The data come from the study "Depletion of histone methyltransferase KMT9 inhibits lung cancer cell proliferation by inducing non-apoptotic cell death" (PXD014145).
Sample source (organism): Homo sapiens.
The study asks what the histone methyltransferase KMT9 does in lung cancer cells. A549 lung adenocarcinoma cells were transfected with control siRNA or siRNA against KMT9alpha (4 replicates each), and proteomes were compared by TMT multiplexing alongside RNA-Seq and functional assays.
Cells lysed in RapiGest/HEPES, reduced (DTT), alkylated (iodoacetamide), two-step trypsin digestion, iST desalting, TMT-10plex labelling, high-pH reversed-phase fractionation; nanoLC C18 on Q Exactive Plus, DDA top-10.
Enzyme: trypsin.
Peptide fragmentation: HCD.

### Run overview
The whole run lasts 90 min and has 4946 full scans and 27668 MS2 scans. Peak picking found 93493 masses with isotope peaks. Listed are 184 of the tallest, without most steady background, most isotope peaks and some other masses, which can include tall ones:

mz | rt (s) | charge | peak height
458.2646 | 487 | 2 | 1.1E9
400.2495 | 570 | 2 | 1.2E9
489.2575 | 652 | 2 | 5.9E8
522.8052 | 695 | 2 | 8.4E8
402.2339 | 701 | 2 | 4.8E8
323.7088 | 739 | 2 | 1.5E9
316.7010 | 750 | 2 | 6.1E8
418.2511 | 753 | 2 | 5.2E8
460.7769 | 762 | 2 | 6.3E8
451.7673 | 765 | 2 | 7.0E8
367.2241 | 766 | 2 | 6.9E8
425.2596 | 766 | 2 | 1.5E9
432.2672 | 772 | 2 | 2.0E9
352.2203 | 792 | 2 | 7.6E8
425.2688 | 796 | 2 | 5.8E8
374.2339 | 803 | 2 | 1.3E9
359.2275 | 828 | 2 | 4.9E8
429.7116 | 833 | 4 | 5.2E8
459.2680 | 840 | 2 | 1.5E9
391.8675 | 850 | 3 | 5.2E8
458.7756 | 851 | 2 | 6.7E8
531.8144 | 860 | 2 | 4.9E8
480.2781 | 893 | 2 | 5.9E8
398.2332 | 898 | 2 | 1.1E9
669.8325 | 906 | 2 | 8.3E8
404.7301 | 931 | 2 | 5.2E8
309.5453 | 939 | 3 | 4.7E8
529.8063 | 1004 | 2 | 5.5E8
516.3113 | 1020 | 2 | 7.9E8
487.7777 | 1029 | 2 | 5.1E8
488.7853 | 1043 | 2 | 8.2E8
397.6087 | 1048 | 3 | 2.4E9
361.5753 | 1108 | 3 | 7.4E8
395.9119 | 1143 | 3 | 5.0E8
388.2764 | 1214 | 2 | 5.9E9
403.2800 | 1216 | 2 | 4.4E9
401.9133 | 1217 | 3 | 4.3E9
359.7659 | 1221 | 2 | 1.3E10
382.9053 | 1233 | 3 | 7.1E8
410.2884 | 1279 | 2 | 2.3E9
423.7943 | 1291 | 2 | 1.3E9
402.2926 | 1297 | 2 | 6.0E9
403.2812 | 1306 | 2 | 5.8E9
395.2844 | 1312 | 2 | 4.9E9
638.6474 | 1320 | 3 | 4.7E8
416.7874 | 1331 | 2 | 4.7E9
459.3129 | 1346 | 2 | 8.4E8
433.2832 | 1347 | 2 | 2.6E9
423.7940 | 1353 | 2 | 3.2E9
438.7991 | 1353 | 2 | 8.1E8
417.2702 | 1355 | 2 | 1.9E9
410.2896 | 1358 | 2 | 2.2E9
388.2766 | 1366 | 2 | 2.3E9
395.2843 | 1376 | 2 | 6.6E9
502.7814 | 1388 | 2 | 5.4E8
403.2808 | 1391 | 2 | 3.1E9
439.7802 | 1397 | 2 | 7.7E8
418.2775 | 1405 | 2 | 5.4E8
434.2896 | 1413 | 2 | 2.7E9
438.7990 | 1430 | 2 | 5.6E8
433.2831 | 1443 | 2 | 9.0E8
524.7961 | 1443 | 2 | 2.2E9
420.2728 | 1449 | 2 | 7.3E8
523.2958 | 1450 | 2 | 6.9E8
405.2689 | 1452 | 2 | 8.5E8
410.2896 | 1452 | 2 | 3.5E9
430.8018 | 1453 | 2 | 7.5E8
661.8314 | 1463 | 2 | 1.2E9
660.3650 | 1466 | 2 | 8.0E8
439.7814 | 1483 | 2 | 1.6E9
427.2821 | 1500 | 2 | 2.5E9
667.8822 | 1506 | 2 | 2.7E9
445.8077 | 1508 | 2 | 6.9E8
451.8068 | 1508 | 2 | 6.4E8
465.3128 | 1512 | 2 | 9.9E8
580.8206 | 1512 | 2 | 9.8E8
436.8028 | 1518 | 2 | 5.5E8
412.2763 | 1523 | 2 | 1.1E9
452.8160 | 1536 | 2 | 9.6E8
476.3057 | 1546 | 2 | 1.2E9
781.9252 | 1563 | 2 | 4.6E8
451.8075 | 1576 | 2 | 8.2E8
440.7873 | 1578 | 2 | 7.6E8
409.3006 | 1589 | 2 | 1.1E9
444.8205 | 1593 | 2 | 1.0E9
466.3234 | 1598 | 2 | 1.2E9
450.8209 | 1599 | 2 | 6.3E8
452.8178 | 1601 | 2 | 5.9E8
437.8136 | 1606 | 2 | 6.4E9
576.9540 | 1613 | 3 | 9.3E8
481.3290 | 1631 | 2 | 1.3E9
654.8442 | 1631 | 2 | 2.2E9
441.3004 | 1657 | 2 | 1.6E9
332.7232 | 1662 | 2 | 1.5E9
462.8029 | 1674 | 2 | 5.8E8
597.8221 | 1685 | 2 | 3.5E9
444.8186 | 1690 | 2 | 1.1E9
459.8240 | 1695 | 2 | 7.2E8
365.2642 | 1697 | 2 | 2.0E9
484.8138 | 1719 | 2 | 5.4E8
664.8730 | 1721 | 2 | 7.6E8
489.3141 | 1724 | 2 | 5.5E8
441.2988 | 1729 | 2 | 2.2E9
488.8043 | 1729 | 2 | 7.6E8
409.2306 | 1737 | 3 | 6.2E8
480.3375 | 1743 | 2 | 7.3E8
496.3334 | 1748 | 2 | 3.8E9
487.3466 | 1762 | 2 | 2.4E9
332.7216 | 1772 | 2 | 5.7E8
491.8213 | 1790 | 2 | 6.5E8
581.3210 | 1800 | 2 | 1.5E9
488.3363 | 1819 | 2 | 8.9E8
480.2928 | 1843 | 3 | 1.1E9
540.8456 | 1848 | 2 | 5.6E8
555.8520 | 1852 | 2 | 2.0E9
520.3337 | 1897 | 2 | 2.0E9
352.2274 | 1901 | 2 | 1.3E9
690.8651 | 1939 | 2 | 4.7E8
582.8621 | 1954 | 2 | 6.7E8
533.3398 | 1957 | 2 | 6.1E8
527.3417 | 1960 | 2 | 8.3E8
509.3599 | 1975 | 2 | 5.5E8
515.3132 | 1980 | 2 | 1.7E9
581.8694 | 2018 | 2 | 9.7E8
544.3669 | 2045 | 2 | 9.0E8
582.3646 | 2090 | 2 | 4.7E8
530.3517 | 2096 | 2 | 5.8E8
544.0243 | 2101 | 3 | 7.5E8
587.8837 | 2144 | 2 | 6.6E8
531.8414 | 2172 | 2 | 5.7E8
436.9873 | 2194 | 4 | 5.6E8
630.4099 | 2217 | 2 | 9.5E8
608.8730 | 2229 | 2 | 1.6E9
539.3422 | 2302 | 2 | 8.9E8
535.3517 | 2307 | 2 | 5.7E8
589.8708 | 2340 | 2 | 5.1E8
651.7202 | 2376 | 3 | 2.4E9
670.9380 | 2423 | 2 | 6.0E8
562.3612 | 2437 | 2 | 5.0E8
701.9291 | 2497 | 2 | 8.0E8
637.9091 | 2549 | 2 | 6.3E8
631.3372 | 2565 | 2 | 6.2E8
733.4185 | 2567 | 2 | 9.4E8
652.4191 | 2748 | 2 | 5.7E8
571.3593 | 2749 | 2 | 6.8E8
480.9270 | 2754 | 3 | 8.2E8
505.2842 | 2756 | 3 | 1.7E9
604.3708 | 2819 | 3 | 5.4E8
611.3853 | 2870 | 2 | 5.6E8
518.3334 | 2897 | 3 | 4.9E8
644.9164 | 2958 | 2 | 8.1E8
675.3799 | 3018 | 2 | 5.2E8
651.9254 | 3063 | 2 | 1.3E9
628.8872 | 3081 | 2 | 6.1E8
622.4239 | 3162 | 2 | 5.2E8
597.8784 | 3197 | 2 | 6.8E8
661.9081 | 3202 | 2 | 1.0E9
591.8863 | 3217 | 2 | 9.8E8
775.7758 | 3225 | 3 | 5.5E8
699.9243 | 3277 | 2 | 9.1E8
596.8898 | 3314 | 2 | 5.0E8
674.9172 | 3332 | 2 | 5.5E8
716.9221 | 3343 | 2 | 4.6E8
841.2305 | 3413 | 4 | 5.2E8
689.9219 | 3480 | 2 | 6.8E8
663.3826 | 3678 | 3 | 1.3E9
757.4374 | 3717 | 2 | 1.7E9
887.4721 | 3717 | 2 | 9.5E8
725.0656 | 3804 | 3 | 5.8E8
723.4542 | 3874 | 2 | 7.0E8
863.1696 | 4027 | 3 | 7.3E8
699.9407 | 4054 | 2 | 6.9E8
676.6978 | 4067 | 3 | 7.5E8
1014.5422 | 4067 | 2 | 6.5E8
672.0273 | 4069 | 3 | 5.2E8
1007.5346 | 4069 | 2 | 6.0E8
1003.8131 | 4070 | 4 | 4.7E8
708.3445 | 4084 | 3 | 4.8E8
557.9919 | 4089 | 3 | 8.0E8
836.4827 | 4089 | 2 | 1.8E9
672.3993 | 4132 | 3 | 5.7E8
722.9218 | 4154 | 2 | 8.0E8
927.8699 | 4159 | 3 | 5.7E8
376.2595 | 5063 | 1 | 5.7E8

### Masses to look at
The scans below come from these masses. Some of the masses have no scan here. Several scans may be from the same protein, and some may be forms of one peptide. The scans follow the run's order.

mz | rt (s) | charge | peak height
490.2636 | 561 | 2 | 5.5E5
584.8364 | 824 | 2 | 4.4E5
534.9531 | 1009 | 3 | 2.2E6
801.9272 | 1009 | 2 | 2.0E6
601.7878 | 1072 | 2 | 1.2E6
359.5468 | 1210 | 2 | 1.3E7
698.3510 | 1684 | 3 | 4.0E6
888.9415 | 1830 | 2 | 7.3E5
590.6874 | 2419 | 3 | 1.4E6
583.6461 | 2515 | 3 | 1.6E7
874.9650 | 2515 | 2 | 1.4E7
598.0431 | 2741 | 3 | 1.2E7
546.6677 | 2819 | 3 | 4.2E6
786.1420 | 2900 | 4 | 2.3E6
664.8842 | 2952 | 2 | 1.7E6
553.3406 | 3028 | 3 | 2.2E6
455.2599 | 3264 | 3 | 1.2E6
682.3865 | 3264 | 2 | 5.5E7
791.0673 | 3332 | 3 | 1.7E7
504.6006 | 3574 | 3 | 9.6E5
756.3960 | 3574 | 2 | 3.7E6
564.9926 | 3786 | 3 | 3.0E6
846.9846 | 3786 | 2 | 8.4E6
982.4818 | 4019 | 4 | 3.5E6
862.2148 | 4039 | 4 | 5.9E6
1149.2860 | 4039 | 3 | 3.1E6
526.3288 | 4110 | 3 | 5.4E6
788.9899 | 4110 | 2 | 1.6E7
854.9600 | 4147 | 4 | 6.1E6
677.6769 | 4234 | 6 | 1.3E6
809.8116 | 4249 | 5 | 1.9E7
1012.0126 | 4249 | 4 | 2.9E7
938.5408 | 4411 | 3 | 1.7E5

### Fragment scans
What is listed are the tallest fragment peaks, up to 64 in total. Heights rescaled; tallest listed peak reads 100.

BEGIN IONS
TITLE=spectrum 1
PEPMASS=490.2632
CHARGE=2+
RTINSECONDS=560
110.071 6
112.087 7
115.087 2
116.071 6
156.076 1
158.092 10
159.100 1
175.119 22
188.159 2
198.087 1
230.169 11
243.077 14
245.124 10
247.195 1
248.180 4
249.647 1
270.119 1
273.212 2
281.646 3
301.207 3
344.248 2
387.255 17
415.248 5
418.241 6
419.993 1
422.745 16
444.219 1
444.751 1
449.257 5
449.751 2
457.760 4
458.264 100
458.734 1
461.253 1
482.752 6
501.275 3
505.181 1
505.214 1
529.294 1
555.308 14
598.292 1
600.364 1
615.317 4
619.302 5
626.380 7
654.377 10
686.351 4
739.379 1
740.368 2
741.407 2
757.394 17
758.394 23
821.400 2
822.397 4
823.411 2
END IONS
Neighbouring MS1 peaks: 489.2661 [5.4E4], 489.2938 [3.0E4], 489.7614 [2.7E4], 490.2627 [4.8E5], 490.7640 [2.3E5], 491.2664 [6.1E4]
Peak assignments: y1 = 175.119, y4 = 418.241, b1 = 301.207, b2 = 415.248, b4 = 619.302, y1-17 = 158.092, y2-17 = 245.124, y5-64 = 501.275, y6-64 = 615.317, b4-64 = 555.308, b5-64 = 654.377, b6-64 = 741.407, a1 = 273.212, a2 = 387.255, prec-64^2 = 458.264, immonium R-17 = 112.087, intact tag = 230.169
Proposed peptide: (+229.16)-ANM(+15.99)GVSR, 0.75
Protein: TBC1 domain family member 13 (TBC1D13, Q9NVG8), if the peptide is right

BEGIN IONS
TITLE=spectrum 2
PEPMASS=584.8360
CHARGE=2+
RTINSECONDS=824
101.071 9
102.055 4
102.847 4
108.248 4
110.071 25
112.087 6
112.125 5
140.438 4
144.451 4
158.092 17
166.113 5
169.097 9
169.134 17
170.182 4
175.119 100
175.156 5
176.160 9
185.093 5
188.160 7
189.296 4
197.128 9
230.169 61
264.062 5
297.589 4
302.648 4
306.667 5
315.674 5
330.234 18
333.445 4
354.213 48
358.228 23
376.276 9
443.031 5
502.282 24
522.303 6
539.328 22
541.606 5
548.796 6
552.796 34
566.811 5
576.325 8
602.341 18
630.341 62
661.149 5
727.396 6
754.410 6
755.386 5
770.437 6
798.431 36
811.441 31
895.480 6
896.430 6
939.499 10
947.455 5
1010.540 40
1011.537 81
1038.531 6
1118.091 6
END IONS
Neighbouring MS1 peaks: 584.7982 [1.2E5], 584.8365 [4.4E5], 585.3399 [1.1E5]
Peak assignments: y1 = 175.119, y5 = 539.328, y8 = 811.441, b1 = 358.228, b3 = 502.282, b4 = 630.341, b5 = 727.396, b6 = 798.431, b7 = 895.480, y1-17 = 158.092, y3-17 = 354.213, y5-17 = 522.303, a1 = 330.234, a4 = 602.341, a6 = 770.437, prec-17^2 = 576.325, internal PA = 169.097, internal PV-28 = 169.134, internal PV = 197.128, immonium Q = 101.071, immonium R-17 = 112.087, intact tag = 230.169
Proposed peptide: (+229.16)-QGSQPAPVR, 0.99
Protein: Probable ubiquitin carboxyl-terminal hydrolase MINDY-4 (MINDY4, Q4G0A6)

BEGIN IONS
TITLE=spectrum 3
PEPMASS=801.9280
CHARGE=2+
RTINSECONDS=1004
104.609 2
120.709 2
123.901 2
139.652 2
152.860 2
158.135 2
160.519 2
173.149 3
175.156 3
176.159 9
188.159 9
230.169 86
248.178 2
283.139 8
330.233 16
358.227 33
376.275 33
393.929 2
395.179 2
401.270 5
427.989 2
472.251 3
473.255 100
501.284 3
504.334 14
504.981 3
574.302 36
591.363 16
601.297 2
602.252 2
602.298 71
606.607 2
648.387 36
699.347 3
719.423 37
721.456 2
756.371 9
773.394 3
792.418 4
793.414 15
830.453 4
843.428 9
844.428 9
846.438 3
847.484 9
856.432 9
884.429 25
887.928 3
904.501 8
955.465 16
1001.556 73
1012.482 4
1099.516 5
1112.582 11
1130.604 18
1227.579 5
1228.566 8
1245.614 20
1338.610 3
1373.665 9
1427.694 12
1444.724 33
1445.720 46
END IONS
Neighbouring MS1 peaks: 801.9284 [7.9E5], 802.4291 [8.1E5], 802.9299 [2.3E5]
Peak assignments: y1 = 376.275, y2 = 504.334, y3 = 591.363, y4 = 648.387, y5 = 719.423, y6 = 847.484, y7 = 904.501, y8 = 1001.556, y8^2 = 501.284, y9 = 1130.604, y10 = 1245.614, b1 = 358.227, b2 = 473.255, b3 = 602.298, b4 = 699.347, b5 = 756.371, b6 = 884.429, b7 = 955.465, b8 = 1012.482, b9 = 1099.516, b10 = 1227.579, y6-17 = 830.453, y9-18 = 1112.582, a1 = 330.233, a3 = 574.302, a6 = 856.432, prec-17^2 = 793.414, internal PGQ = 283.139, intact tag = 230.169
Proposed peptide: (+229.16)-QDEPGQAGSQK(+229.16), 0.99
Protein: AT-rich interactive domain-containing protein 2 (ARID2, Q68CP9)

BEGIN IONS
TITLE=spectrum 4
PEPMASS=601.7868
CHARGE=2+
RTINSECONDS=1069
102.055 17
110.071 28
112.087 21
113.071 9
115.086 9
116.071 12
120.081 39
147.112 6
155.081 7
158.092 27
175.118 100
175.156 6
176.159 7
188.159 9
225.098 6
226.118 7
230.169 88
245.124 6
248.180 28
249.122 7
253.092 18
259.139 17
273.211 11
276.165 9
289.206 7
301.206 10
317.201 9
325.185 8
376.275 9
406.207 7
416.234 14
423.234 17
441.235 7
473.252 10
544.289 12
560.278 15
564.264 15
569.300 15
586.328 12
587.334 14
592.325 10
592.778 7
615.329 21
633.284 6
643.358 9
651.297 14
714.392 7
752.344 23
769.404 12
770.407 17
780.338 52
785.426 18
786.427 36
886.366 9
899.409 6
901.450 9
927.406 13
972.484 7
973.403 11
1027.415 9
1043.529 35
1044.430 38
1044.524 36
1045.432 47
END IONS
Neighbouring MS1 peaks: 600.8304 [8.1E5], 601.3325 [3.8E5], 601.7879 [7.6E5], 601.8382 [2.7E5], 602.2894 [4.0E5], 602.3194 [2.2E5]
Peak assignments: y1 = 175.118, y2 = 276.165, y3 = 423.234, y7 = 886.366, b1 = 317.201, b3 = 564.264, b4 = 651.297, b5 = 780.338, b6 = 927.406, y1-17 = 158.092, y2-17 = 259.139, y3-17 = 406.207, b4-18 = 633.284, a1 = 289.206, a5 = 752.344, a6 = 899.409, prec-18^2 = 592.778, immonium E = 102.055, immonium R-17 = 112.087, immonium F = 120.081, intact tag = 230.169
Proposed peptide: (+229.16)-SSC(+57.02)SEFTR, 0.99
Protein: Dedicator of cytokinesis protein 6 (DOCK6, Q96HP0)
Likely interfering peptide: (+229.16)-ADGAAPGVASR (2+, m/z 600.83): b2 = 416.234, b3 = 473.252, b4 = 544.289, y6 = 586.328, b5 = 615.329, b7 = 769.404, y9 = 785.426

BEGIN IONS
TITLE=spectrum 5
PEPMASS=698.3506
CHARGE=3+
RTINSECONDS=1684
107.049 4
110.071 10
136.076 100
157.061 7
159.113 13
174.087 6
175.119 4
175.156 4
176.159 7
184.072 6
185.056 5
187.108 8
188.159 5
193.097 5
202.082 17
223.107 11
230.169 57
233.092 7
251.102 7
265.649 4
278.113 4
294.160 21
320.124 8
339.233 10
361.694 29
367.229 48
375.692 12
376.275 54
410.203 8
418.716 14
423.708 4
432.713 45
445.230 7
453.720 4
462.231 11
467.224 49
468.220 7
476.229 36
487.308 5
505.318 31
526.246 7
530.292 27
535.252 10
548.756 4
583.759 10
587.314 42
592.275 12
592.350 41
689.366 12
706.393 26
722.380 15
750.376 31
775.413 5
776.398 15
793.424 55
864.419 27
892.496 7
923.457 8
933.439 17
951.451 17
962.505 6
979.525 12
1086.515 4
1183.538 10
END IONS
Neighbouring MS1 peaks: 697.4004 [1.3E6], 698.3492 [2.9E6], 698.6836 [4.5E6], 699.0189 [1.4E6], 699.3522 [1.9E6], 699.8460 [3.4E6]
Peak assignments: y1 = 376.275, y2 = 505.318, y3 = 592.350, y4 = 706.393, y5 = 793.424, y6 = 892.496, y7 = 979.525, b1 = 367.229, b2 = 530.292, b2^2 = 265.649, b3 = 587.314, b3^2 = 294.160, b4 = 750.376, b4^2 = 375.692, b5 = 864.419, b5^2 = 432.713, b6 = 951.451, b6^2 = 476.229, y2-18 = 487.308, y4-17 = 689.366, y5-18 = 775.413, y5-17 = 776.398, y7-17 = 962.505, b5-18^2 = 423.708, b6-18 = 933.439, b6-18^2 = 467.224, b7-18^2 = 548.756, b8-18 = 1183.538, b8-18^2 = 592.275, a1 = 339.233, a4 = 722.380, a6 = 923.457, internal SV-28 = 159.113, internal NS-28 = 174.087, internal NS-18 = 184.072, internal SV = 187.108, internal NS = 202.082, internal SY-28 = 223.107, internal SY-18 = 233.092, internal SY = 251.102, internal YN = 278.113, immonium H = 110.071, immonium Y = 136.076, intact tag = 230.169
Proposed peptide: (+229.16)-HYGYNSYSVSNSEK(+229.16), 0.99
Protein: Cathepsin B (CTSB, P07858)

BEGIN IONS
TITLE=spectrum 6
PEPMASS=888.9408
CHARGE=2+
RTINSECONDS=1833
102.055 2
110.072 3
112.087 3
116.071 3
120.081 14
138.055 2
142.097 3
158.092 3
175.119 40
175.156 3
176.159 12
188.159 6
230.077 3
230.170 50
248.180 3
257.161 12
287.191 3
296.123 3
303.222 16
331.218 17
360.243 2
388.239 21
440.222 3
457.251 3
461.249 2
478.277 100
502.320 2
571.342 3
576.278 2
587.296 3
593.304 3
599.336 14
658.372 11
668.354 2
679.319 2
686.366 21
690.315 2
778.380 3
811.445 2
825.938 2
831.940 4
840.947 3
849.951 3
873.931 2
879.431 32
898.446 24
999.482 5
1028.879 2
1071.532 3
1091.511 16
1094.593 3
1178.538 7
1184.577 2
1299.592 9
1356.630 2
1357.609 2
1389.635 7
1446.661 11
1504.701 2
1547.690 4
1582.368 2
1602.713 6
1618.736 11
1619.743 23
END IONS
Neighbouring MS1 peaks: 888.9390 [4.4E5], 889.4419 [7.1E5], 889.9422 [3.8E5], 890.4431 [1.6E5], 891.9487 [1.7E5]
Peak assignments: y1 = 175.119, y4 = 478.277, y5 = 593.304, y7 = 778.380, y8 = 879.431, y8^2 = 440.222, y10 = 1091.511, y11 = 1178.538, y13 = 1389.635, y14 = 1446.661, b1 = 331.218, b2 = 388.239, b4 = 599.336, b5 = 686.366, b7 = 898.446, b10 = 1184.577, b11 = 1299.592, b12 = 1356.630, y1-17 = 158.092, y2-17 = 257.161, y4-17 = 461.249, y5-17 = 576.278, y6-17 = 690.315, b5-18 = 668.354, a1 = 303.222, a2 = 360.243, a4 = 571.342, a5 = 658.372, internal ND = 230.077, immonium R-17 = 112.087, immonium F = 120.081, intact tag = 230.170
Proposed peptide: (+229.16)-TGPNSPDTANDGFVR, 0.99
Protein: Heterogeneous nuclear ribonucleoprotein H (HNRNPH1, P31943) (or a close relative)

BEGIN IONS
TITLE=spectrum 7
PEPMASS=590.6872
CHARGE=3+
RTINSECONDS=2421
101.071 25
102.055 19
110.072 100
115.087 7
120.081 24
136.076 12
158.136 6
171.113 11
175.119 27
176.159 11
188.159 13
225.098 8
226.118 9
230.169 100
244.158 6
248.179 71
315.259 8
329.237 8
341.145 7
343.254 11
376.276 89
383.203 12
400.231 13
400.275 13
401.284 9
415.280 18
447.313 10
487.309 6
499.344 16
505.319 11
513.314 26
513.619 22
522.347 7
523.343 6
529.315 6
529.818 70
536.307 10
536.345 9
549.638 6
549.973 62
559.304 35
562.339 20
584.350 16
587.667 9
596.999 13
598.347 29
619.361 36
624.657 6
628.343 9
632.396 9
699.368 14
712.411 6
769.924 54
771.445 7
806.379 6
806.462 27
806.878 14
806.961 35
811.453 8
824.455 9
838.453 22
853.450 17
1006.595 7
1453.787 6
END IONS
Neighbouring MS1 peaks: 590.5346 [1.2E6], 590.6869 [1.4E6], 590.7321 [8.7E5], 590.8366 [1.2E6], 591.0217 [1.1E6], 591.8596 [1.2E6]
Peak assignments: y1 = 376.276, y2 = 536.307, y3 = 699.368, b1 = 343.254, b3^2 = 415.280, b5^2 = 536.345, a1 = 315.259, immonium E = 102.055, immonium Y = 136.076, intact tag = 230.169
Proposed peptide: (+229.16)-LK(+229.16)ELEYC(+57.02)K(+229.16), 0.90
Protein: Protein POF1B (POF1B, Q8WVV4)

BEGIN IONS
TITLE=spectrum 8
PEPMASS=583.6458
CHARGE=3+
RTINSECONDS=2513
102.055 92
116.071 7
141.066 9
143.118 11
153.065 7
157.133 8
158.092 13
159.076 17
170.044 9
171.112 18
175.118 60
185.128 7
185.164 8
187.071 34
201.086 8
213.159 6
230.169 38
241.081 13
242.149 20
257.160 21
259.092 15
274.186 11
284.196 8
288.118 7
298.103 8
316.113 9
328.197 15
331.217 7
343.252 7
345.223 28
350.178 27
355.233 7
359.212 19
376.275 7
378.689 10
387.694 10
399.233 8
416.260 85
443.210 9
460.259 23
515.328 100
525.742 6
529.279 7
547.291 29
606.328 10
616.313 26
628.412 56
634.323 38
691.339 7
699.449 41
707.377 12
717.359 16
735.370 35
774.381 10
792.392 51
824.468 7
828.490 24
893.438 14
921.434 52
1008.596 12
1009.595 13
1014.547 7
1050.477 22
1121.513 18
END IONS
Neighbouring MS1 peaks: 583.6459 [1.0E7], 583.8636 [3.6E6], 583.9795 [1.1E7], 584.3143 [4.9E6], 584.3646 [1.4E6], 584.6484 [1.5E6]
Peak assignments: y1 = 175.118, y2 = 274.186, y3 = 345.223, y4 = 416.260, y5 = 515.328, y6 = 628.412, y7 = 699.449, y8 = 828.490, y10 = 1014.547, b1 = 359.212, b2 = 460.259, b3 = 547.291, b4 = 634.323, b5 = 735.370, b6 = 792.392, b7 = 921.434, b8 = 1050.477, b9 = 1121.513, y1-17 = 158.092, y2-17 = 257.160, y3-17 = 328.197, y4-17 = 399.233, b3-18 = 529.279, b4-18 = 616.313, b5-18 = 717.359, b6-18 = 774.381, a1 = 331.217, a4 = 606.328, a5 = 707.377, a7 = 893.438, internal TG-18 = 141.066, internal VA-28 = 143.118, internal AL-28 = 157.133, internal TG = 159.076, internal VA = 171.112, internal AL = 185.128, internal LV-28 = 185.164, internal GE = 187.071, internal EA = 201.086, internal LV = 213.159, internal EE-18 = 241.081, internal VAA = 242.149, internal EE = 259.092, internal ALV = 284.196, internal TGE = 288.118, internal GEE-18 = 298.103, internal GEE = 316.113, internal ALVA = 355.233, internal EEAL = 443.210, immonium E = 102.055, intact tag = 230.169
Proposed peptide: (+229.16)-ETSSTGEEALVAAVR, 0.99
Protein: Nucleolar protein 6 (NOL6, Q9H6R4)

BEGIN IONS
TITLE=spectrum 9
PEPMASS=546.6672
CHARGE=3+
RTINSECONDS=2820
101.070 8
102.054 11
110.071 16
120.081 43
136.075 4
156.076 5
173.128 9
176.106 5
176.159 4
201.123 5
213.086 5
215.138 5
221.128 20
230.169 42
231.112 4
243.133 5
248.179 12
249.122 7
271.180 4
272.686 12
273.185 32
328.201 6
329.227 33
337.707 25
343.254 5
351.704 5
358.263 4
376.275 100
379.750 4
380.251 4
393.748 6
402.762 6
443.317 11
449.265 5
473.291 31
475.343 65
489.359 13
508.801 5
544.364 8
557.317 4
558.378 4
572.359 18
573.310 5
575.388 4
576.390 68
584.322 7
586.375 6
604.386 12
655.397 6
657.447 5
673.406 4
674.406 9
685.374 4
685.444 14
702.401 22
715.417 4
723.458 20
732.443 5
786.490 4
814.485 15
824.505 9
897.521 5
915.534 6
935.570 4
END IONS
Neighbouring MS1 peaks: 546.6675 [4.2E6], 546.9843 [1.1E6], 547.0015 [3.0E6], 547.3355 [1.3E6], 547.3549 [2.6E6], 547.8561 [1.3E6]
Peak assignments: y1 = 376.275, y2 = 475.343, y3 = 576.390, y4 = 723.458, y5 = 824.505, b2 = 473.291, b3 = 572.359, b4 = 685.444, b5 = 814.485, b6 = 915.534, y1-18 = 358.263, y3-18 = 558.378, b6-18 = 897.521, b6-18^2 = 449.265, a3 = 544.364, a4 = 657.447, a5 = 786.490, internal TV-28 = 173.128, internal TV = 201.123, internal LE-28 = 215.138, internal TF-28 = 221.128, internal TF-18 = 231.112, internal LE = 243.133, internal TF = 249.122, immonium E = 102.054, immonium F = 120.081, intact tag = 230.169
Proposed peptide: K(+229.16)DVLETFTVK(+229.16), 0.85; else (+229.16)-KDVLETFTVK(+229.16), 0.15
Protein: CD9 antigen (CD9, P21926)

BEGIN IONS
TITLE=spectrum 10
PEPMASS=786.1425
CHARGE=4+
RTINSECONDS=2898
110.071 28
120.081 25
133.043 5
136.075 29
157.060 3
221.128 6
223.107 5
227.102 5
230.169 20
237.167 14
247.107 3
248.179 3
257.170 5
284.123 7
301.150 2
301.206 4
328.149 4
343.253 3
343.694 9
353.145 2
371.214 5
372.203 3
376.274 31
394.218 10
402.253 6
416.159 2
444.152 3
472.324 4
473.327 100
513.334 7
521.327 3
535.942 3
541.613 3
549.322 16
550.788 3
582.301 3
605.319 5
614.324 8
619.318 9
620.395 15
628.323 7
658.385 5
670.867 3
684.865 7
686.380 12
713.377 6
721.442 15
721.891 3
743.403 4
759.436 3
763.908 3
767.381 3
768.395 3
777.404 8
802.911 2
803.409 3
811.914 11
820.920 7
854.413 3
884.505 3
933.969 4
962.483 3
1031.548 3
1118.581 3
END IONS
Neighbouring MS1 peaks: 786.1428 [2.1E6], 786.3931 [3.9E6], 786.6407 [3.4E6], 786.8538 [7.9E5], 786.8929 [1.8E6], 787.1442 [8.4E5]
Peak assignments: y1 = 376.274, y2 = 473.327, y2^2 = 237.167, y3 = 620.395, y4 = 721.442, y5 = 884.505, b1 = 301.206, b2 = 402.253, b3 = 549.322, b4 = 686.380, b4^2 = 343.694, b5^2 = 394.218, b7 = 1031.548, b8 = 1118.581, b9^2 = 628.323, b10^2 = 684.865, b11^2 = 713.377, b12^2 = 777.404, b13^2 = 820.920, b15^2 = 933.969, b16^2 = 962.483, b8-18^2 = 550.788, b9-18^2 = 619.318, b12-18^2 = 768.395, b13-18^2 = 811.914, a3 = 521.327, a4 = 658.385, internal PE = 227.102, internal PEG = 284.123, internal PEGC(+57.02) = 444.152, internal PFSHL = 582.301, immonium H = 110.071, immonium F = 120.081, immonium C(cam) = 133.043, immonium Y = 136.075, intact tag = 230.169
Proposed peptide: (+229.16)-ATFHTPFSHLGQSPEGC(+57.02)SSYTFPK(+229.16), 0.99
Protein: Enoyl-CoA delta isomerase 2 (ECI2, O75521)

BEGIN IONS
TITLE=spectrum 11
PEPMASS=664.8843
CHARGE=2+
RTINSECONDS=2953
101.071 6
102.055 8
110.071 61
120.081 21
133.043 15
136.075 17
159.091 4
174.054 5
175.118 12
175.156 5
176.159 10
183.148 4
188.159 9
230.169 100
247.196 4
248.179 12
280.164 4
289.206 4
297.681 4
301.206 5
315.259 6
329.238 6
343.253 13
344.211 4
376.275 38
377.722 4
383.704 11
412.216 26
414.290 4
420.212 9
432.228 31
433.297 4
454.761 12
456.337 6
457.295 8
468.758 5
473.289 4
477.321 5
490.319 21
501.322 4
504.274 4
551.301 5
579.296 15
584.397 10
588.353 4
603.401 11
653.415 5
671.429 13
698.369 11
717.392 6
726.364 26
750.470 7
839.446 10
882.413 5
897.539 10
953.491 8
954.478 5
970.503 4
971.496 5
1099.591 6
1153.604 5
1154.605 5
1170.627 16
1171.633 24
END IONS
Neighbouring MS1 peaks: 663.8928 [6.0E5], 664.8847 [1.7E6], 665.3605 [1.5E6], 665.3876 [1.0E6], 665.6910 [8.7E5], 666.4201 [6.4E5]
Peak assignments: y1 = 376.275, y2 = 490.319, y3 = 603.401, y4 = 750.470, y5 = 897.539, b2 = 432.228, b3 = 579.296, b4 = 726.364, b5 = 839.446, b6 = 953.491, y2-17 = 473.289, a1 = 289.206, a3 = 551.301, a4 = 698.369, immonium F = 120.081, intact tag = 230.169
Proposed peptide: (+229.16)-SDFFINK(+229.16), 0.99
Protein: Probable E3 ubiquitin-protein ligase HERC4 (HERC4, Q5GLZ8)

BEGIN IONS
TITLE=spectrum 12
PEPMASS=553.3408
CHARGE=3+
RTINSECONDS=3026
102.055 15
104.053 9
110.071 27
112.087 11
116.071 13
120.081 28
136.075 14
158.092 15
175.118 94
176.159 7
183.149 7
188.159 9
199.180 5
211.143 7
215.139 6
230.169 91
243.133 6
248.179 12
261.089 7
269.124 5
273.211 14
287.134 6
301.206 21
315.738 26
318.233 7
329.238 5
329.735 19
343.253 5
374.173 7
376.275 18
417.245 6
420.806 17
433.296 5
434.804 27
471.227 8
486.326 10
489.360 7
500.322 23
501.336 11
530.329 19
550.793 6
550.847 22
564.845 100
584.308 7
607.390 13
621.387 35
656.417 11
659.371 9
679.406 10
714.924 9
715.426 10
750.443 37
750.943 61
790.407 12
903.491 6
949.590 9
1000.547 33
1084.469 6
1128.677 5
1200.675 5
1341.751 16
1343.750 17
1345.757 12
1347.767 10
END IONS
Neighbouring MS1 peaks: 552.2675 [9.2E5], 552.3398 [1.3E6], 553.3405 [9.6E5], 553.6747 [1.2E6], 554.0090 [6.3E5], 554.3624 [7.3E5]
Peak assignments: y1 = 175.118, y3 = 417.245, y4 = 530.329, y5 = 659.371, y6 = 790.407, y7 = 903.491, y8 = 1000.547, y9^2 = 679.406, b1 = 301.206, b2^2 = 329.735, b4^2 = 434.804, b5^2 = 500.322, b6 = 1128.677, b6^2 = 564.845, b7^2 = 621.387, y1-17 = 158.092, y2-17 = 287.134, a1 = 273.211, internal PL-28 = 183.149, internal PL = 211.143, internal EL-28 = 215.139, internal EL = 243.133, internal ME = 261.089, internal LME = 374.173, internal PLME = 471.227, internal PLMEL = 584.308, immonium E = 102.055, immonium M = 104.053, immonium R-17 = 112.087, intact tag = 230.169
Proposed peptide: (+229.16)-AK(+229.16)PLMELIER, 0.99
Protein: Endothelin-converting enzyme 1 (ECE1, P42892)

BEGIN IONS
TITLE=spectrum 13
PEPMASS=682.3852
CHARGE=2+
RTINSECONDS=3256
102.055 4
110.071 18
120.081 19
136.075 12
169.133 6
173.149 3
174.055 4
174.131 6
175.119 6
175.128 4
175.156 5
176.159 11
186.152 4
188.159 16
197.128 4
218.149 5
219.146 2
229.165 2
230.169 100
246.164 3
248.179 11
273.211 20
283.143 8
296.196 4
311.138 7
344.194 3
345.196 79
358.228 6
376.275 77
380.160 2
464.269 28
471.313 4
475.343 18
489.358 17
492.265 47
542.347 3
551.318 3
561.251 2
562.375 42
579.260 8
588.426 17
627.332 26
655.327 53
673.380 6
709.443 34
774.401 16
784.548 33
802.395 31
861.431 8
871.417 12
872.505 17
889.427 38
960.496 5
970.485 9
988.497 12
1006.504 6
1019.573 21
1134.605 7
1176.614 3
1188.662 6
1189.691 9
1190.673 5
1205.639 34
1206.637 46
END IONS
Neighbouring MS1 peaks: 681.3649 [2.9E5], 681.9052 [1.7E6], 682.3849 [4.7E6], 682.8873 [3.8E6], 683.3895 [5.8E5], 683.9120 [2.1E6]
Peak assignments: y1 = 376.275, y2 = 475.343, y3 = 562.375, y4 = 709.443, y5 = 872.505, y6 = 1019.573, b1 = 345.196, b2 = 492.265, b3 = 655.327, b4 = 802.395, b5 = 889.427, b6 = 988.497, b5-18 = 871.417, b6-18 = 970.485, a2 = 464.269, a3 = 627.332, a4 = 774.401, a5 = 861.431, a6 = 960.496, prec-18^2 = 673.380, internal FY-28 = 283.143, internal FY = 311.138, immonium F = 120.081, immonium Y = 136.075, intact tag = 230.169
Proposed peptide: (+229.16)-DFYFSVK(+229.16), 0.99
Protein: H/ACA ribonucleoprotein complex subunit 1 (GAR1, Q9NY12)

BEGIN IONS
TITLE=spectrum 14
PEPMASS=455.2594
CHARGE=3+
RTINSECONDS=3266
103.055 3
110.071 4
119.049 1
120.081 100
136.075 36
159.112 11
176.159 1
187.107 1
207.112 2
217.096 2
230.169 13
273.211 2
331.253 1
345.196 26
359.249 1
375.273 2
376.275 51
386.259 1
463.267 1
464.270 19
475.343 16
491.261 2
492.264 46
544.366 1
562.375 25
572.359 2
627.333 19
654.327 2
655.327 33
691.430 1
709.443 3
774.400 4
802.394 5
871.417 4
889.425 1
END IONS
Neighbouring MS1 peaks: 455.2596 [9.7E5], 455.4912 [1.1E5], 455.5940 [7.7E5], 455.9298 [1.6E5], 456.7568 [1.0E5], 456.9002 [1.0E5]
Same neutral mass as scan 13, in a different charge state and at about the same time. The peaks in common include scan 13's b2, b3, b4, b5, y1, y2, y3 and y4.
Peak assignments: y1 = 376.275, y2 = 475.343, y3 = 562.375, y4 = 709.443, b1 = 345.196, b2 = 492.264, b3 = 655.327, b4 = 802.394, b5 = 889.425, y1-17 = 359.249, y3-18 = 544.366, y4-18 = 691.430, b5-18 = 871.417, a2 = 464.270, a3 = 627.333, a4 = 774.400, internal SV-28 = 159.112, internal SV = 187.107, immonium F = 120.081, immonium Y = 136.075, intact tag = 230.169
Proposed peptide: (+229.16)-DFYFSVK(+229.16), 0.99
Protein: H/ACA ribonucleoprotein complex subunit 1 (GAR1, Q9NY12)

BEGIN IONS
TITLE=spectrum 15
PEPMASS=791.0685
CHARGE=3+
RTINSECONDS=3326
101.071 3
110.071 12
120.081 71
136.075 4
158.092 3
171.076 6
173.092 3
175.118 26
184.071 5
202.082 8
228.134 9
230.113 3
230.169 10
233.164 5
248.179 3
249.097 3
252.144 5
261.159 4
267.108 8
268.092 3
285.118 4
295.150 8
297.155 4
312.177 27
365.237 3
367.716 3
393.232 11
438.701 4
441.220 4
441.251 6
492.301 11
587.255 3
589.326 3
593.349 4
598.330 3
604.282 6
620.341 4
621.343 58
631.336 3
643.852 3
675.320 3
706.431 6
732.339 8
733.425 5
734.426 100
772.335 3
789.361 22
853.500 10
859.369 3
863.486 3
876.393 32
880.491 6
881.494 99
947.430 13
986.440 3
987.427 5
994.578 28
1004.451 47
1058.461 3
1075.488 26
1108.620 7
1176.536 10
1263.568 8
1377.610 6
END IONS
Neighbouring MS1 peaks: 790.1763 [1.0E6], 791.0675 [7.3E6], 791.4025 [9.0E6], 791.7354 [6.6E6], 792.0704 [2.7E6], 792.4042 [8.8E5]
Peak assignments: y1 = 175.118, y2 = 312.177, y3 = 441.220, y4 = 604.282, y5 = 675.320, y6 = 732.339, y7 = 789.361, y8 = 876.393, y8^2 = 438.701, y9 = 947.430, y10 = 1004.451, y11 = 1075.488, y12 = 1176.536, y13 = 1263.568, y14 = 1377.610, b1 = 393.232, b2 = 492.301, b3 = 621.343, b4 = 734.426, b5 = 881.494, b6 = 994.578, b7 = 1108.620, y1-17 = 158.092, y2-17 = 295.150, y4-17 = 587.255, y7-17 = 772.335, y8-17 = 859.369, y10-18 = 986.440, y10-17 = 987.427, y11-17 = 1058.461, b5-18 = 863.486, a1 = 365.237, a3 = 593.349, a4 = 706.431, a5 = 853.500, internal TA = 173.092, internal NS-18 = 184.071, internal NS = 202.082, internal LN = 228.134, internal TAG = 230.113, internal LF-28 = 233.164, internal EH-18 = 249.097, internal LF = 261.159, internal EH = 267.108, immonium H = 110.071, immonium F = 120.081, immonium Y = 136.075, intact tag = 230.169
Proposed peptide: (+229.16)-YVELFLNSTAGASGGAYEHR, 0.99
Protein: Heterogeneous nuclear ribonucleoprotein H (HNRNPH1, P31943)

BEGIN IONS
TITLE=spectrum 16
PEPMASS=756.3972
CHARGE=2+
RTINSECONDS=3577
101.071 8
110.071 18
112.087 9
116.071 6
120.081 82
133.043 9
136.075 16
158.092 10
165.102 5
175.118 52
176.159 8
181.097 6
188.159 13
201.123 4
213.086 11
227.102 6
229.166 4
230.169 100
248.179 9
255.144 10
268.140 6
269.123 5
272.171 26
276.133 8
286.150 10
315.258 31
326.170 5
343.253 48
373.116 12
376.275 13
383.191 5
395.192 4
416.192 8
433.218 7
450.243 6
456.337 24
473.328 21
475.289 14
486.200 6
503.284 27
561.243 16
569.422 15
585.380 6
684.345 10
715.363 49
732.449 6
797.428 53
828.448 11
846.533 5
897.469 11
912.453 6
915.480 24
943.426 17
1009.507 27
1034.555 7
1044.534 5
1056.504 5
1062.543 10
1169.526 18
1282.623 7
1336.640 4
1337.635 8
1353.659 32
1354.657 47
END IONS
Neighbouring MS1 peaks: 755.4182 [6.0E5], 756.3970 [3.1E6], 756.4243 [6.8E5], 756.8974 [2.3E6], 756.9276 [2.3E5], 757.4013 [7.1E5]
Peak assignments: y1 = 175.118, y3 = 450.243, y5 = 684.345, y6 = 797.428, y7 = 912.453, y8 = 1009.507, b1 = 343.253, b2 = 503.284, b4 = 715.363, b5 = 828.448, b6 = 915.480, b7 = 1062.543, y1-17 = 158.092, y2-17 = 286.150, y3-17 = 433.218, b6-18 = 897.469, b7-18 = 1044.534, a1 = 315.258, a2 = 475.289, a7 = 1034.555, internal IS = 201.123, internal PD = 213.086, internal FQ = 276.133, internal PDI = 326.170, internal C(+57.02)PD = 373.116, internal C(+57.02)PDI = 486.200, immonium Q = 101.071, immonium R-17 = 112.087, immonium F = 120.081, immonium C(cam) = 133.043, intact tag = 230.169
Proposed peptide: (+229.16)-LC(+57.02)PDISFFQR, 0.99
Protein: TBC1 domain family member 13 (TBC1D13, Q9NVG8)

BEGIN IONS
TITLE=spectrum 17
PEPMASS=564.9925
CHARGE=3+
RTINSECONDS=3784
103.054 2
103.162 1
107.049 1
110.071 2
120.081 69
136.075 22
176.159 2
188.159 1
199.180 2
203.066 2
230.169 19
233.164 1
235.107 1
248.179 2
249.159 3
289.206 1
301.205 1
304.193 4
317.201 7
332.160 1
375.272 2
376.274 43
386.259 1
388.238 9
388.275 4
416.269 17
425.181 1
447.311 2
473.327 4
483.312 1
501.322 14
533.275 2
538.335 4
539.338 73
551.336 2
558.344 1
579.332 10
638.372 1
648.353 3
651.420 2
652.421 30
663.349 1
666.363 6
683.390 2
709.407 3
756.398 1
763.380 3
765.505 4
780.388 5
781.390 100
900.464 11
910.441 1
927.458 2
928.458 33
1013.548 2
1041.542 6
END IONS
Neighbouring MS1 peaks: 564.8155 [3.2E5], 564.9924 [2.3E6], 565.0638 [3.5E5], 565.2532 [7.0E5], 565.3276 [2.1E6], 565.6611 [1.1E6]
Peak assignments: y1 = 376.274, y2 = 539.338, y3 = 652.421, y4 = 765.505, b1 = 317.201, b2 = 416.269, b3 = 579.332, b4 = 666.363, b5 = 781.390, b6 = 928.458, b7 = 1041.542, b4-18 = 648.353, b5-18 = 763.380, b6-18 = 910.441, a1 = 289.206, a2 = 388.275, a3 = 551.336, a4 = 638.372, a6 = 900.464, a7 = 1013.548, internal SD = 203.066, immonium F = 120.081, immonium Y = 136.075, intact tag = 230.169
Proposed peptide: (+229.16)-SVYSDFLLYK(+229.16), 0.99
Protein: Cathepsin B (CTSB, P07858)

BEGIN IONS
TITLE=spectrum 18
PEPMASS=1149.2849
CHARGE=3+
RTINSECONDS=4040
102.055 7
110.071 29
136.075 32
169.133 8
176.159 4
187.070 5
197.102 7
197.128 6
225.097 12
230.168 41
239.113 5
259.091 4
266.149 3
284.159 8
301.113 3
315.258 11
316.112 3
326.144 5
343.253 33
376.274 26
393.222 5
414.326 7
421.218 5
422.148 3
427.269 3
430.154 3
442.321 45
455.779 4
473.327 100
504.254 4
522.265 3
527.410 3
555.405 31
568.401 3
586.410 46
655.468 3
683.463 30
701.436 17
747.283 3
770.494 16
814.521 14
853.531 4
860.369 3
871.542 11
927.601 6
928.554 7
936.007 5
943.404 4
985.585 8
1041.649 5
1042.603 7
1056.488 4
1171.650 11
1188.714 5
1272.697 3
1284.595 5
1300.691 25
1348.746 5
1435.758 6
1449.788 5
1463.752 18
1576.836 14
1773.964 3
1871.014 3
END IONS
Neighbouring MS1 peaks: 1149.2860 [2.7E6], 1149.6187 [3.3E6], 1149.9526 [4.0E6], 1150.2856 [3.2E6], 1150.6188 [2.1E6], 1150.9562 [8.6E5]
Peak assignments: y1 = 376.274, y2 = 473.327, y3 = 586.410, y4 = 701.436, y5 = 814.521, y6 = 927.601, y7 = 1041.649, y8 = 1188.714, y9 = 1348.746, y10 = 1449.788, b1 = 343.253, b2 = 442.321, b3 = 555.405, b4 = 683.463, b5 = 770.494, b6 = 871.542, b8 = 985.585, b9 = 1042.603, b10 = 1171.650, b11 = 1300.691, b12 = 1463.752, b13 = 1576.836, y3-18 = 568.401, b6-18 = 853.531, a1 = 315.258, a2 = 414.326, a3 = 527.410, a4 = 655.468, a11 = 1272.697, a12 = 1435.758, internal PV-28 = 169.133, internal GE = 187.070, internal SH-28 = 197.102, internal PV = 197.128, internal SH = 225.097, internal HT = 239.113, internal EE = 259.091, internal PVS-18 = 266.149, internal PVS = 284.159, internal GGGE = 301.113, internal GEE = 316.112, internal SHT = 326.144, internal PVSH = 421.218, internal C(+57.02)FN = 422.148, internal PVSHT = 522.265, immonium E = 102.055, immonium H = 110.071, immonium Y = 136.075, intact tag = 230.168
Proposed peptide: (+229.16)-LVIQSTGGGEEYLPVSHTC(+57.02)FNLLDLPK(+229.16), 0.99
Protein: Probable E3 ubiquitin-protein ligase HERC4 (HERC4, Q5GLZ8)

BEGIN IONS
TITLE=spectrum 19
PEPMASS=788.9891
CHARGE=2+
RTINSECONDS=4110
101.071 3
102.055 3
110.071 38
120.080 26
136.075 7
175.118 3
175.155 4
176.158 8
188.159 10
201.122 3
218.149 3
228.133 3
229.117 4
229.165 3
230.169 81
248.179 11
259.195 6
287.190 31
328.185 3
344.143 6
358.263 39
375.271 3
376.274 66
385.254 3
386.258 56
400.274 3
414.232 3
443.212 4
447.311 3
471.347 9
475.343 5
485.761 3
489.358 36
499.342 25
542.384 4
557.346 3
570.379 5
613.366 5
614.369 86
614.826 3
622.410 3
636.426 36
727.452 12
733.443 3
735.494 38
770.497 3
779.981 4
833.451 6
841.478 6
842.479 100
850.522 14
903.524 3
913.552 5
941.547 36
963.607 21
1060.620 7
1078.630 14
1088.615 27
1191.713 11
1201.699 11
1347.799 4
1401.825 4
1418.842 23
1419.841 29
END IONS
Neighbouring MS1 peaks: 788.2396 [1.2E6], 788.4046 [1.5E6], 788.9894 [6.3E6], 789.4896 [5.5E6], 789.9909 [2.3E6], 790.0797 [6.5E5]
Peak assignments: y1 = 376.274, y2 = 489.358, y3 = 636.426, y4 = 735.494, y5 = 850.522, y6 = 963.607, y7 = 1078.630, y8 = 1191.713, b1 = 287.190, b2 = 386.258, b3 = 499.342, b4 = 614.369, b5 = 727.452, b6 = 842.479, b7 = 941.547, b8 = 1088.615, b9 = 1201.699, y7-18 = 1060.620, a1 = 259.195, a2 = 358.263, a3 = 471.347, a7 = 913.552, prec-18^2 = 779.981, internal ID-28 = 201.122, internal ID = 229.117, internal VID = 328.185, internal DLD = 344.143, internal DLDV = 443.212, immonium F = 120.080, intact tag = 230.169
Proposed peptide: (+229.16)-GVIDLDVFLK(+229.16), 0.99
Protein: Tumor susceptibility gene 101 protein (TSG101, Q99816)

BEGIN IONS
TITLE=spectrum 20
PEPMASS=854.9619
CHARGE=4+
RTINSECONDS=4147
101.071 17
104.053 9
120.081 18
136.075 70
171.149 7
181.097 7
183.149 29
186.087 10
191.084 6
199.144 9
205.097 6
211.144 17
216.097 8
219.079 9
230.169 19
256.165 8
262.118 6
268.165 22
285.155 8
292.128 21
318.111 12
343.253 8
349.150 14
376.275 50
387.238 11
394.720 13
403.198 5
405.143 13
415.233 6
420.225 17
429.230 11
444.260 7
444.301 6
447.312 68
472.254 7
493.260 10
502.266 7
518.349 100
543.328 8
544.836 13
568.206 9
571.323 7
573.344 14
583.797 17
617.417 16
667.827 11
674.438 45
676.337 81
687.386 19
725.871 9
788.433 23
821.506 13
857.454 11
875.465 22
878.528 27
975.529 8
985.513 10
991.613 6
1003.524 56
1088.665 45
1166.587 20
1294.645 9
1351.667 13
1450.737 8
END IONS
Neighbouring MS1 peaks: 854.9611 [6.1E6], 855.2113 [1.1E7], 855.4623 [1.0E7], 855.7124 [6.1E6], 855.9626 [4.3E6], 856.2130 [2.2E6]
Peak assignments: y1 = 376.275, y2 = 447.312, y3 = 518.349, y4 = 617.417, y5 = 674.438, y6 = 821.506, y7 = 878.528, y8 = 991.613, y9 = 1088.665, y9^2 = 544.836, b1 = 343.253, b2 = 444.301, b3 = 573.344, b4 = 687.386, b5 = 788.433, b6 = 875.465, b7 = 1003.524, b8 = 1166.587, b9 = 1294.645, b10 = 1351.667, b11 = 1450.737, y17-17^2 = 975.529, b6-18 = 857.454, b7-18 = 985.513, internal VV-28 = 171.149, internal IP-28 = 183.149, internal QG = 186.087, internal SM-28 = 191.084, internal VV = 199.144, internal GF = 205.097, internal IP = 211.144, internal NT = 216.097, internal SM = 219.079, internal GVV = 256.165, internal GFG = 262.118, internal PLG = 268.165, internal QGV = 285.155, internal QY = 292.128, internal MAD = 318.111, internal YQG = 349.150, internal SMAD = 405.143, internal PLGF = 415.233, internal PLGFG = 472.254, internal PLGFGV = 571.323, immonium Q = 101.071, immonium M = 104.053, immonium F = 120.081, immonium Y = 136.075, intact tag = 230.169
Proposed peptide: (+229.16)-ITENTSQYQGVVVYSMADIPLGFGVAAK(+229.16), 0.99
Protein: 60S ribosome subunit biogenesis protein NIP7 homolog (NIP7, Q9Y221)

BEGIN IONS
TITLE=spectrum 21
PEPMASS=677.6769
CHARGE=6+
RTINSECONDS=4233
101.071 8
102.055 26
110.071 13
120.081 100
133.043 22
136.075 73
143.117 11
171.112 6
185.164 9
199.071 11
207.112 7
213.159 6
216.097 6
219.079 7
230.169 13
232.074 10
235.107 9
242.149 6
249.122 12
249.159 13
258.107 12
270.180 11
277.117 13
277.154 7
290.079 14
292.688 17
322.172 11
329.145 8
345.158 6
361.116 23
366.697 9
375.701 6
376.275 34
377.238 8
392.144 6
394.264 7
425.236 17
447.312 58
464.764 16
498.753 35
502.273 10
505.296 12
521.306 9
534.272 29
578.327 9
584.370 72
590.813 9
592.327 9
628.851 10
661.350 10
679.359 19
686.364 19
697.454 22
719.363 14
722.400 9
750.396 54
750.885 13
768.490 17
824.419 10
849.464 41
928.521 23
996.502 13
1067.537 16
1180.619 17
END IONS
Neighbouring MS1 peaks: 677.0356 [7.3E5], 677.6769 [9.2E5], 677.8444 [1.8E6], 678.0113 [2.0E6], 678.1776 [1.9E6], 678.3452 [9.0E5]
Peak assignments: y1 = 376.275, y2 = 447.312, y3 = 584.370, y3^2 = 292.688, y4 = 697.454, y5 = 768.490, y6 = 928.521, y6^2 = 464.764, y7^2 = 521.306, y8^2 = 578.327, y9^2 = 628.851, y10^2 = 686.364, y11^2 = 750.885, y12^2 = 824.419, b1 = 377.238, b2 = 505.296, b3 = 592.327, b4 = 679.359, b5 = 750.396, b6 = 849.464, b7 = 996.502, b8 = 1067.537, b9 = 1180.619, b4-18 = 661.350, a5 = 722.400, internal AV-28 = 143.117, internal AV = 171.112, internal LV-28 = 185.164, internal AY-28 = 207.112, internal LV = 213.159, internal QS = 216.097, internal M(+15.99)A = 219.079, internal AC(+57.02) = 232.074, internal AY = 235.107, internal LQ = 242.149, internal FE-28 = 249.122, internal YL-28 = 249.159, internal QE = 258.107, internal LVG = 270.180, internal FE = 277.117, internal YL = 277.154, internal C(+57.02)E = 290.079, internal QEA = 329.145, internal LC(+57.02)A = 345.158, internal EAC(+57.02) = 361.116, internal FED = 392.144, immonium Q = 101.071, immonium E = 102.055, immonium H = 110.071, immonium F = 120.081, immonium C(cam) = 133.043, immonium Y = 136.075, intact tag = 230.169
Proposed peptide: (+229.16)-FQSSAVM(+15.99)ALQEAC(+57.02)EAYLVGLFEDTNLC(+57.02)AIHAK(+229.16), 0.99
Protein: Histone H3.1 (H3C1, P68431)

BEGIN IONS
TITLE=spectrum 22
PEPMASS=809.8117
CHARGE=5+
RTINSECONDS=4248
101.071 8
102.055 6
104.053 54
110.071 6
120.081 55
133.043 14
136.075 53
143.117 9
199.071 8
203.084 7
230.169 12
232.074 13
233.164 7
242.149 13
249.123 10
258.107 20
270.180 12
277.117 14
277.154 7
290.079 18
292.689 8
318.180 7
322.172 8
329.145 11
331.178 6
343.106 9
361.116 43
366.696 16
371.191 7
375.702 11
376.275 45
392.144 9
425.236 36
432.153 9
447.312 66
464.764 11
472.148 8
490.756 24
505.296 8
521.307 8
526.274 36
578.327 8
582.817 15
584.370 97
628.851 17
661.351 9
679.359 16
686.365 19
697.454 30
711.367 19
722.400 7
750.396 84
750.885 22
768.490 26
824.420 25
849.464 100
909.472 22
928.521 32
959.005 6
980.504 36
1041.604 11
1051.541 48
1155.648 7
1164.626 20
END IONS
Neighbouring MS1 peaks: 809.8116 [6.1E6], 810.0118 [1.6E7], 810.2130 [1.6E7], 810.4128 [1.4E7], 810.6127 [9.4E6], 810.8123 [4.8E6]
Against scan 21, this peptide measures about 16.00 Da lighter. The peaks in common include that scan's y6, y6^2, y7^2, y8^2, y9^2, y10^2, y11^2 and y12^2. Moved by the same mass: scan 21's b7 to 980.504, b8 to 1051.541, b9 to 1164.626.
Peak assignments: y1 = 376.275, y2 = 447.312, y3 = 584.370, y3^2 = 292.689, y4 = 697.454, y5 = 768.490, y6 = 928.521, y6^2 = 464.764, y7 = 1041.604, y7^2 = 521.307, y8 = 1155.648, y8^2 = 578.327, y9^2 = 628.851, y10^2 = 686.365, y11^2 = 750.885, y12^2 = 824.420, y14^2 = 909.472, y15^2 = 959.005, b2 = 505.296, b4 = 679.359, b5 = 750.396, b6 = 849.464, b7 = 980.504, b8 = 1051.541, b9 = 1164.626, b4-18 = 661.351, a5 = 722.400, internal MA = 203.084, internal AC(+57.02) = 232.074, internal LQ = 242.149, internal FE-28 = 249.123, internal QE = 258.107, internal LVG = 270.180, internal FE = 277.117, internal YL = 277.154, internal C(+57.02)E = 290.079, internal GLF = 318.180, internal QEA = 329.145, internal EAC(+57.02)-18 = 343.106, internal EAC(+57.02) = 361.116, internal LQE = 371.191, internal FED = 392.144, internal AC(+57.02)EA = 432.153, immonium Q = 101.071, immonium E = 102.055, immonium M = 104.053, immonium H = 110.071, immonium F = 120.081, immonium C(cam) = 133.043, immonium Y = 136.075, intact tag = 230.169
Proposed peptide: (+229.16)-FQSSAVMALQEAC(+57.02)EAYLVGLFEDTNLC(+57.02)AIHAK(+229.16), 0.99
Protein: Histone H3.1 (H3C1, P68431)

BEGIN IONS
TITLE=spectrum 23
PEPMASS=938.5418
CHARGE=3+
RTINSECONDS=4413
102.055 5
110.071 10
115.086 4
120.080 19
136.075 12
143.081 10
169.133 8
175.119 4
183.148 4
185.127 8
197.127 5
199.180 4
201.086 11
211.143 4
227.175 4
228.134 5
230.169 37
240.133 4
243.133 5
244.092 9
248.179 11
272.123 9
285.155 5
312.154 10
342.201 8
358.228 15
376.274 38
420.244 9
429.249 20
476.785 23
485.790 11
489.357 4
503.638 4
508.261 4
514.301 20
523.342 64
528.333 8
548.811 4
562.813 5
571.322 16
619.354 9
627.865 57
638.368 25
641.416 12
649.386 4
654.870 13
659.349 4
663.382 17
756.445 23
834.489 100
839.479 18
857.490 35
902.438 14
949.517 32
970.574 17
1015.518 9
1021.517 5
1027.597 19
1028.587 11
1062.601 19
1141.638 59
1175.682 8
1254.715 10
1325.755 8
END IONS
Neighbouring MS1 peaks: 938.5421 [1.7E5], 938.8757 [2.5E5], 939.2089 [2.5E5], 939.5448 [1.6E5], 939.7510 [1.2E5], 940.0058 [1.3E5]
Peak assignments: y1 = 376.274, y2 = 523.342, y3 = 638.368, y5 = 834.489, y6 = 949.517, y7 = 1062.601, y8 = 1175.682, b1 = 358.228, b3 = 528.333, b4 = 641.416, b5 = 756.445, b6 = 857.490, b7 = 970.574, b8 = 1027.597, b9 = 1141.638, b10 = 1254.715, b11 = 1325.755, b6-18 = 839.479, internal AA-28 = 115.086, internal AA = 143.081, internal PV-28 = 169.133, internal IA = 185.127, internal PV = 197.127, internal LL-28 = 199.180, internal AE = 201.086, internal LL = 227.175, internal NI = 228.134, internal EL = 243.133, internal AAE = 272.123, internal LGN = 285.155, internal DPV = 312.154, internal LLD = 342.201, immonium E = 102.055, immonium F = 120.080, intact tag = 230.169
Proposed peptide: (+229.16)-QLGLDTLGNIAAELLLDPVDFK(+229.16), 0.99
Protein: AT-rich interactive domain-containing protein 2 (ARID2, Q68CP9)

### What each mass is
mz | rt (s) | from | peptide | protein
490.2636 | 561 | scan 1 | (+229.16)-ANM(+15.99)GVSR (uncertain) | TBC1D13, if the peptide is right
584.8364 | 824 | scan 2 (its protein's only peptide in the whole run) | (+229.16)-QGSQPAPVR | MINDY4 (rests on one peptide)
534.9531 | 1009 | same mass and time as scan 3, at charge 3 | (+229.16)-QDEPGQAGSQK(+229.16) | ARID2
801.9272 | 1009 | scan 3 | (+229.16)-QDEPGQAGSQK(+229.16) | ARID2
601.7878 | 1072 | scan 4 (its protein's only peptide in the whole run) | (+229.16)-SSC(+57.02)SEFTR | DOCK6 (rests on one peptide)
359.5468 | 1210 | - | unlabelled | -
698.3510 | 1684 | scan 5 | (+229.16)-HYGYNSYSVSNSEK(+229.16) | CTSB
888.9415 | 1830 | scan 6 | (+229.16)-TGPNSPDTANDGFVR | HNRNPH1 (or a close relative)
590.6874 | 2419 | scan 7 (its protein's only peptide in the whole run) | (+229.16)-LK(+229.16)ELEYC(+57.02)K(+229.16) | POF1B (rests on one peptide)
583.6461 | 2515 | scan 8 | (+229.16)-ETSSTGEEALVAAVR | NOL6
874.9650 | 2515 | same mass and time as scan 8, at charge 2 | (+229.16)-ETSSTGEEALVAAVR | NOL6
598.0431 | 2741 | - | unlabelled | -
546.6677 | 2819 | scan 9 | K(+229.16)DVLETFTVK(+229.16) (site uncertain) | CD9
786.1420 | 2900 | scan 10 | (+229.16)-ATFHTPFSHLGQSPEGC(+57.02)SSYTFPK(+229.16) | ECI2
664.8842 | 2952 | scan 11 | (+229.16)-SDFFINK(+229.16) | HERC4
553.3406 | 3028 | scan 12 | (+229.16)-AK(+229.16)PLMELIER | ECE1
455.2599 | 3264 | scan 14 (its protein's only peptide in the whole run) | (+229.16)-DFYFSVK(+229.16) | GAR1 (rests on one peptide)
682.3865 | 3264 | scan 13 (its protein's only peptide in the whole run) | (+229.16)-DFYFSVK(+229.16) | GAR1 (rests on one peptide)
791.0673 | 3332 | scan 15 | (+229.16)-YVELFLNSTAGASGGAYEHR | HNRNPH1
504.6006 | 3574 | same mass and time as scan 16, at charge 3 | (+229.16)-LC(+57.02)PDISFFQR | TBC1D13
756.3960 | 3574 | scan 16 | (+229.16)-LC(+57.02)PDISFFQR | TBC1D13
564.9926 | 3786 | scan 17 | (+229.16)-SVYSDFLLYK(+229.16) | CTSB
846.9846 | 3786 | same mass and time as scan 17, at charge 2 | (+229.16)-SVYSDFLLYK(+229.16) | CTSB
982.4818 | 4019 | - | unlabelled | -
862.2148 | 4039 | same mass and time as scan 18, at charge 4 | (+229.16)-LVIQSTGGGEEYLPVSHTC(+57.02)FNLLDLPK(+229.16) | HERC4
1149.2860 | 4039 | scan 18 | (+229.16)-LVIQSTGGGEEYLPVSHTC(+57.02)FNLLDLPK(+229.16) | HERC4
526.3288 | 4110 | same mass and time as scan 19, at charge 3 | (+229.16)-GVIDLDVFLK(+229.16) | TSG101
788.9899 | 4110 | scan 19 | (+229.16)-GVIDLDVFLK(+229.16) | TSG101
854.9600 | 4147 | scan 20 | (+229.16)-ITENTSQYQGVVVYSMADIPLGFGVAAK(+229.16) | NIP7
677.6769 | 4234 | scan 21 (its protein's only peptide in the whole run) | (+229.16)-FQSSAVM(+15.99)ALQEAC(+57.02)EAYLVGLFEDTNLC(+57.02)AIHAK(+229.16) | H3C1 (rests on one peptide)
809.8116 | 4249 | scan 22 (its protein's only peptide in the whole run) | (+229.16)-FQSSAVMALQEAC(+57.02)EAYLVGLFEDTNLC(+57.02)AIHAK(+229.16) | H3C1 (rests on one peptide)
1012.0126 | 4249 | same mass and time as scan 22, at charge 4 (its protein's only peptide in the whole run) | (+229.16)-FQSSAVMALQEAC(+57.02)EAYLVGLFEDTNLC(+57.02)AIHAK(+229.16) | H3C1 (rests on one peptide)
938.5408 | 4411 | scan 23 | (+229.16)-QLGLDTLGNIAAELLLDPVDFK(+229.16) | ARID2

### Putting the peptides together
- Scans 3 and 23: 2 peptides of AT-rich interactive domain-containing protein 2 (ARID2, Q68CP9). These scans cover residues 329-350 and 1702-1712 of its 1835 residues.
- Scans 5 and 17: 2 peptides of Cathepsin B (CTSB, P07858). These scans cover residues 224-237 and 254-263 of its 339 residues.
- Scans 6 and 15: 2 peptides of Heterogeneous nuclear ribonucleoprotein H (HNRNPH1, P31943). These scans cover residues 100-114 and 356-375 of its 449 residues. 1 of the peptides could also come from a close relative.
- Scans 11 and 18: 2 peptides of Probable E3 ubiquitin-protein ligase HERC4 (HERC4, Q5GLZ8). These scans cover residues 28-34 and 1007-1033 of its 1057 residues.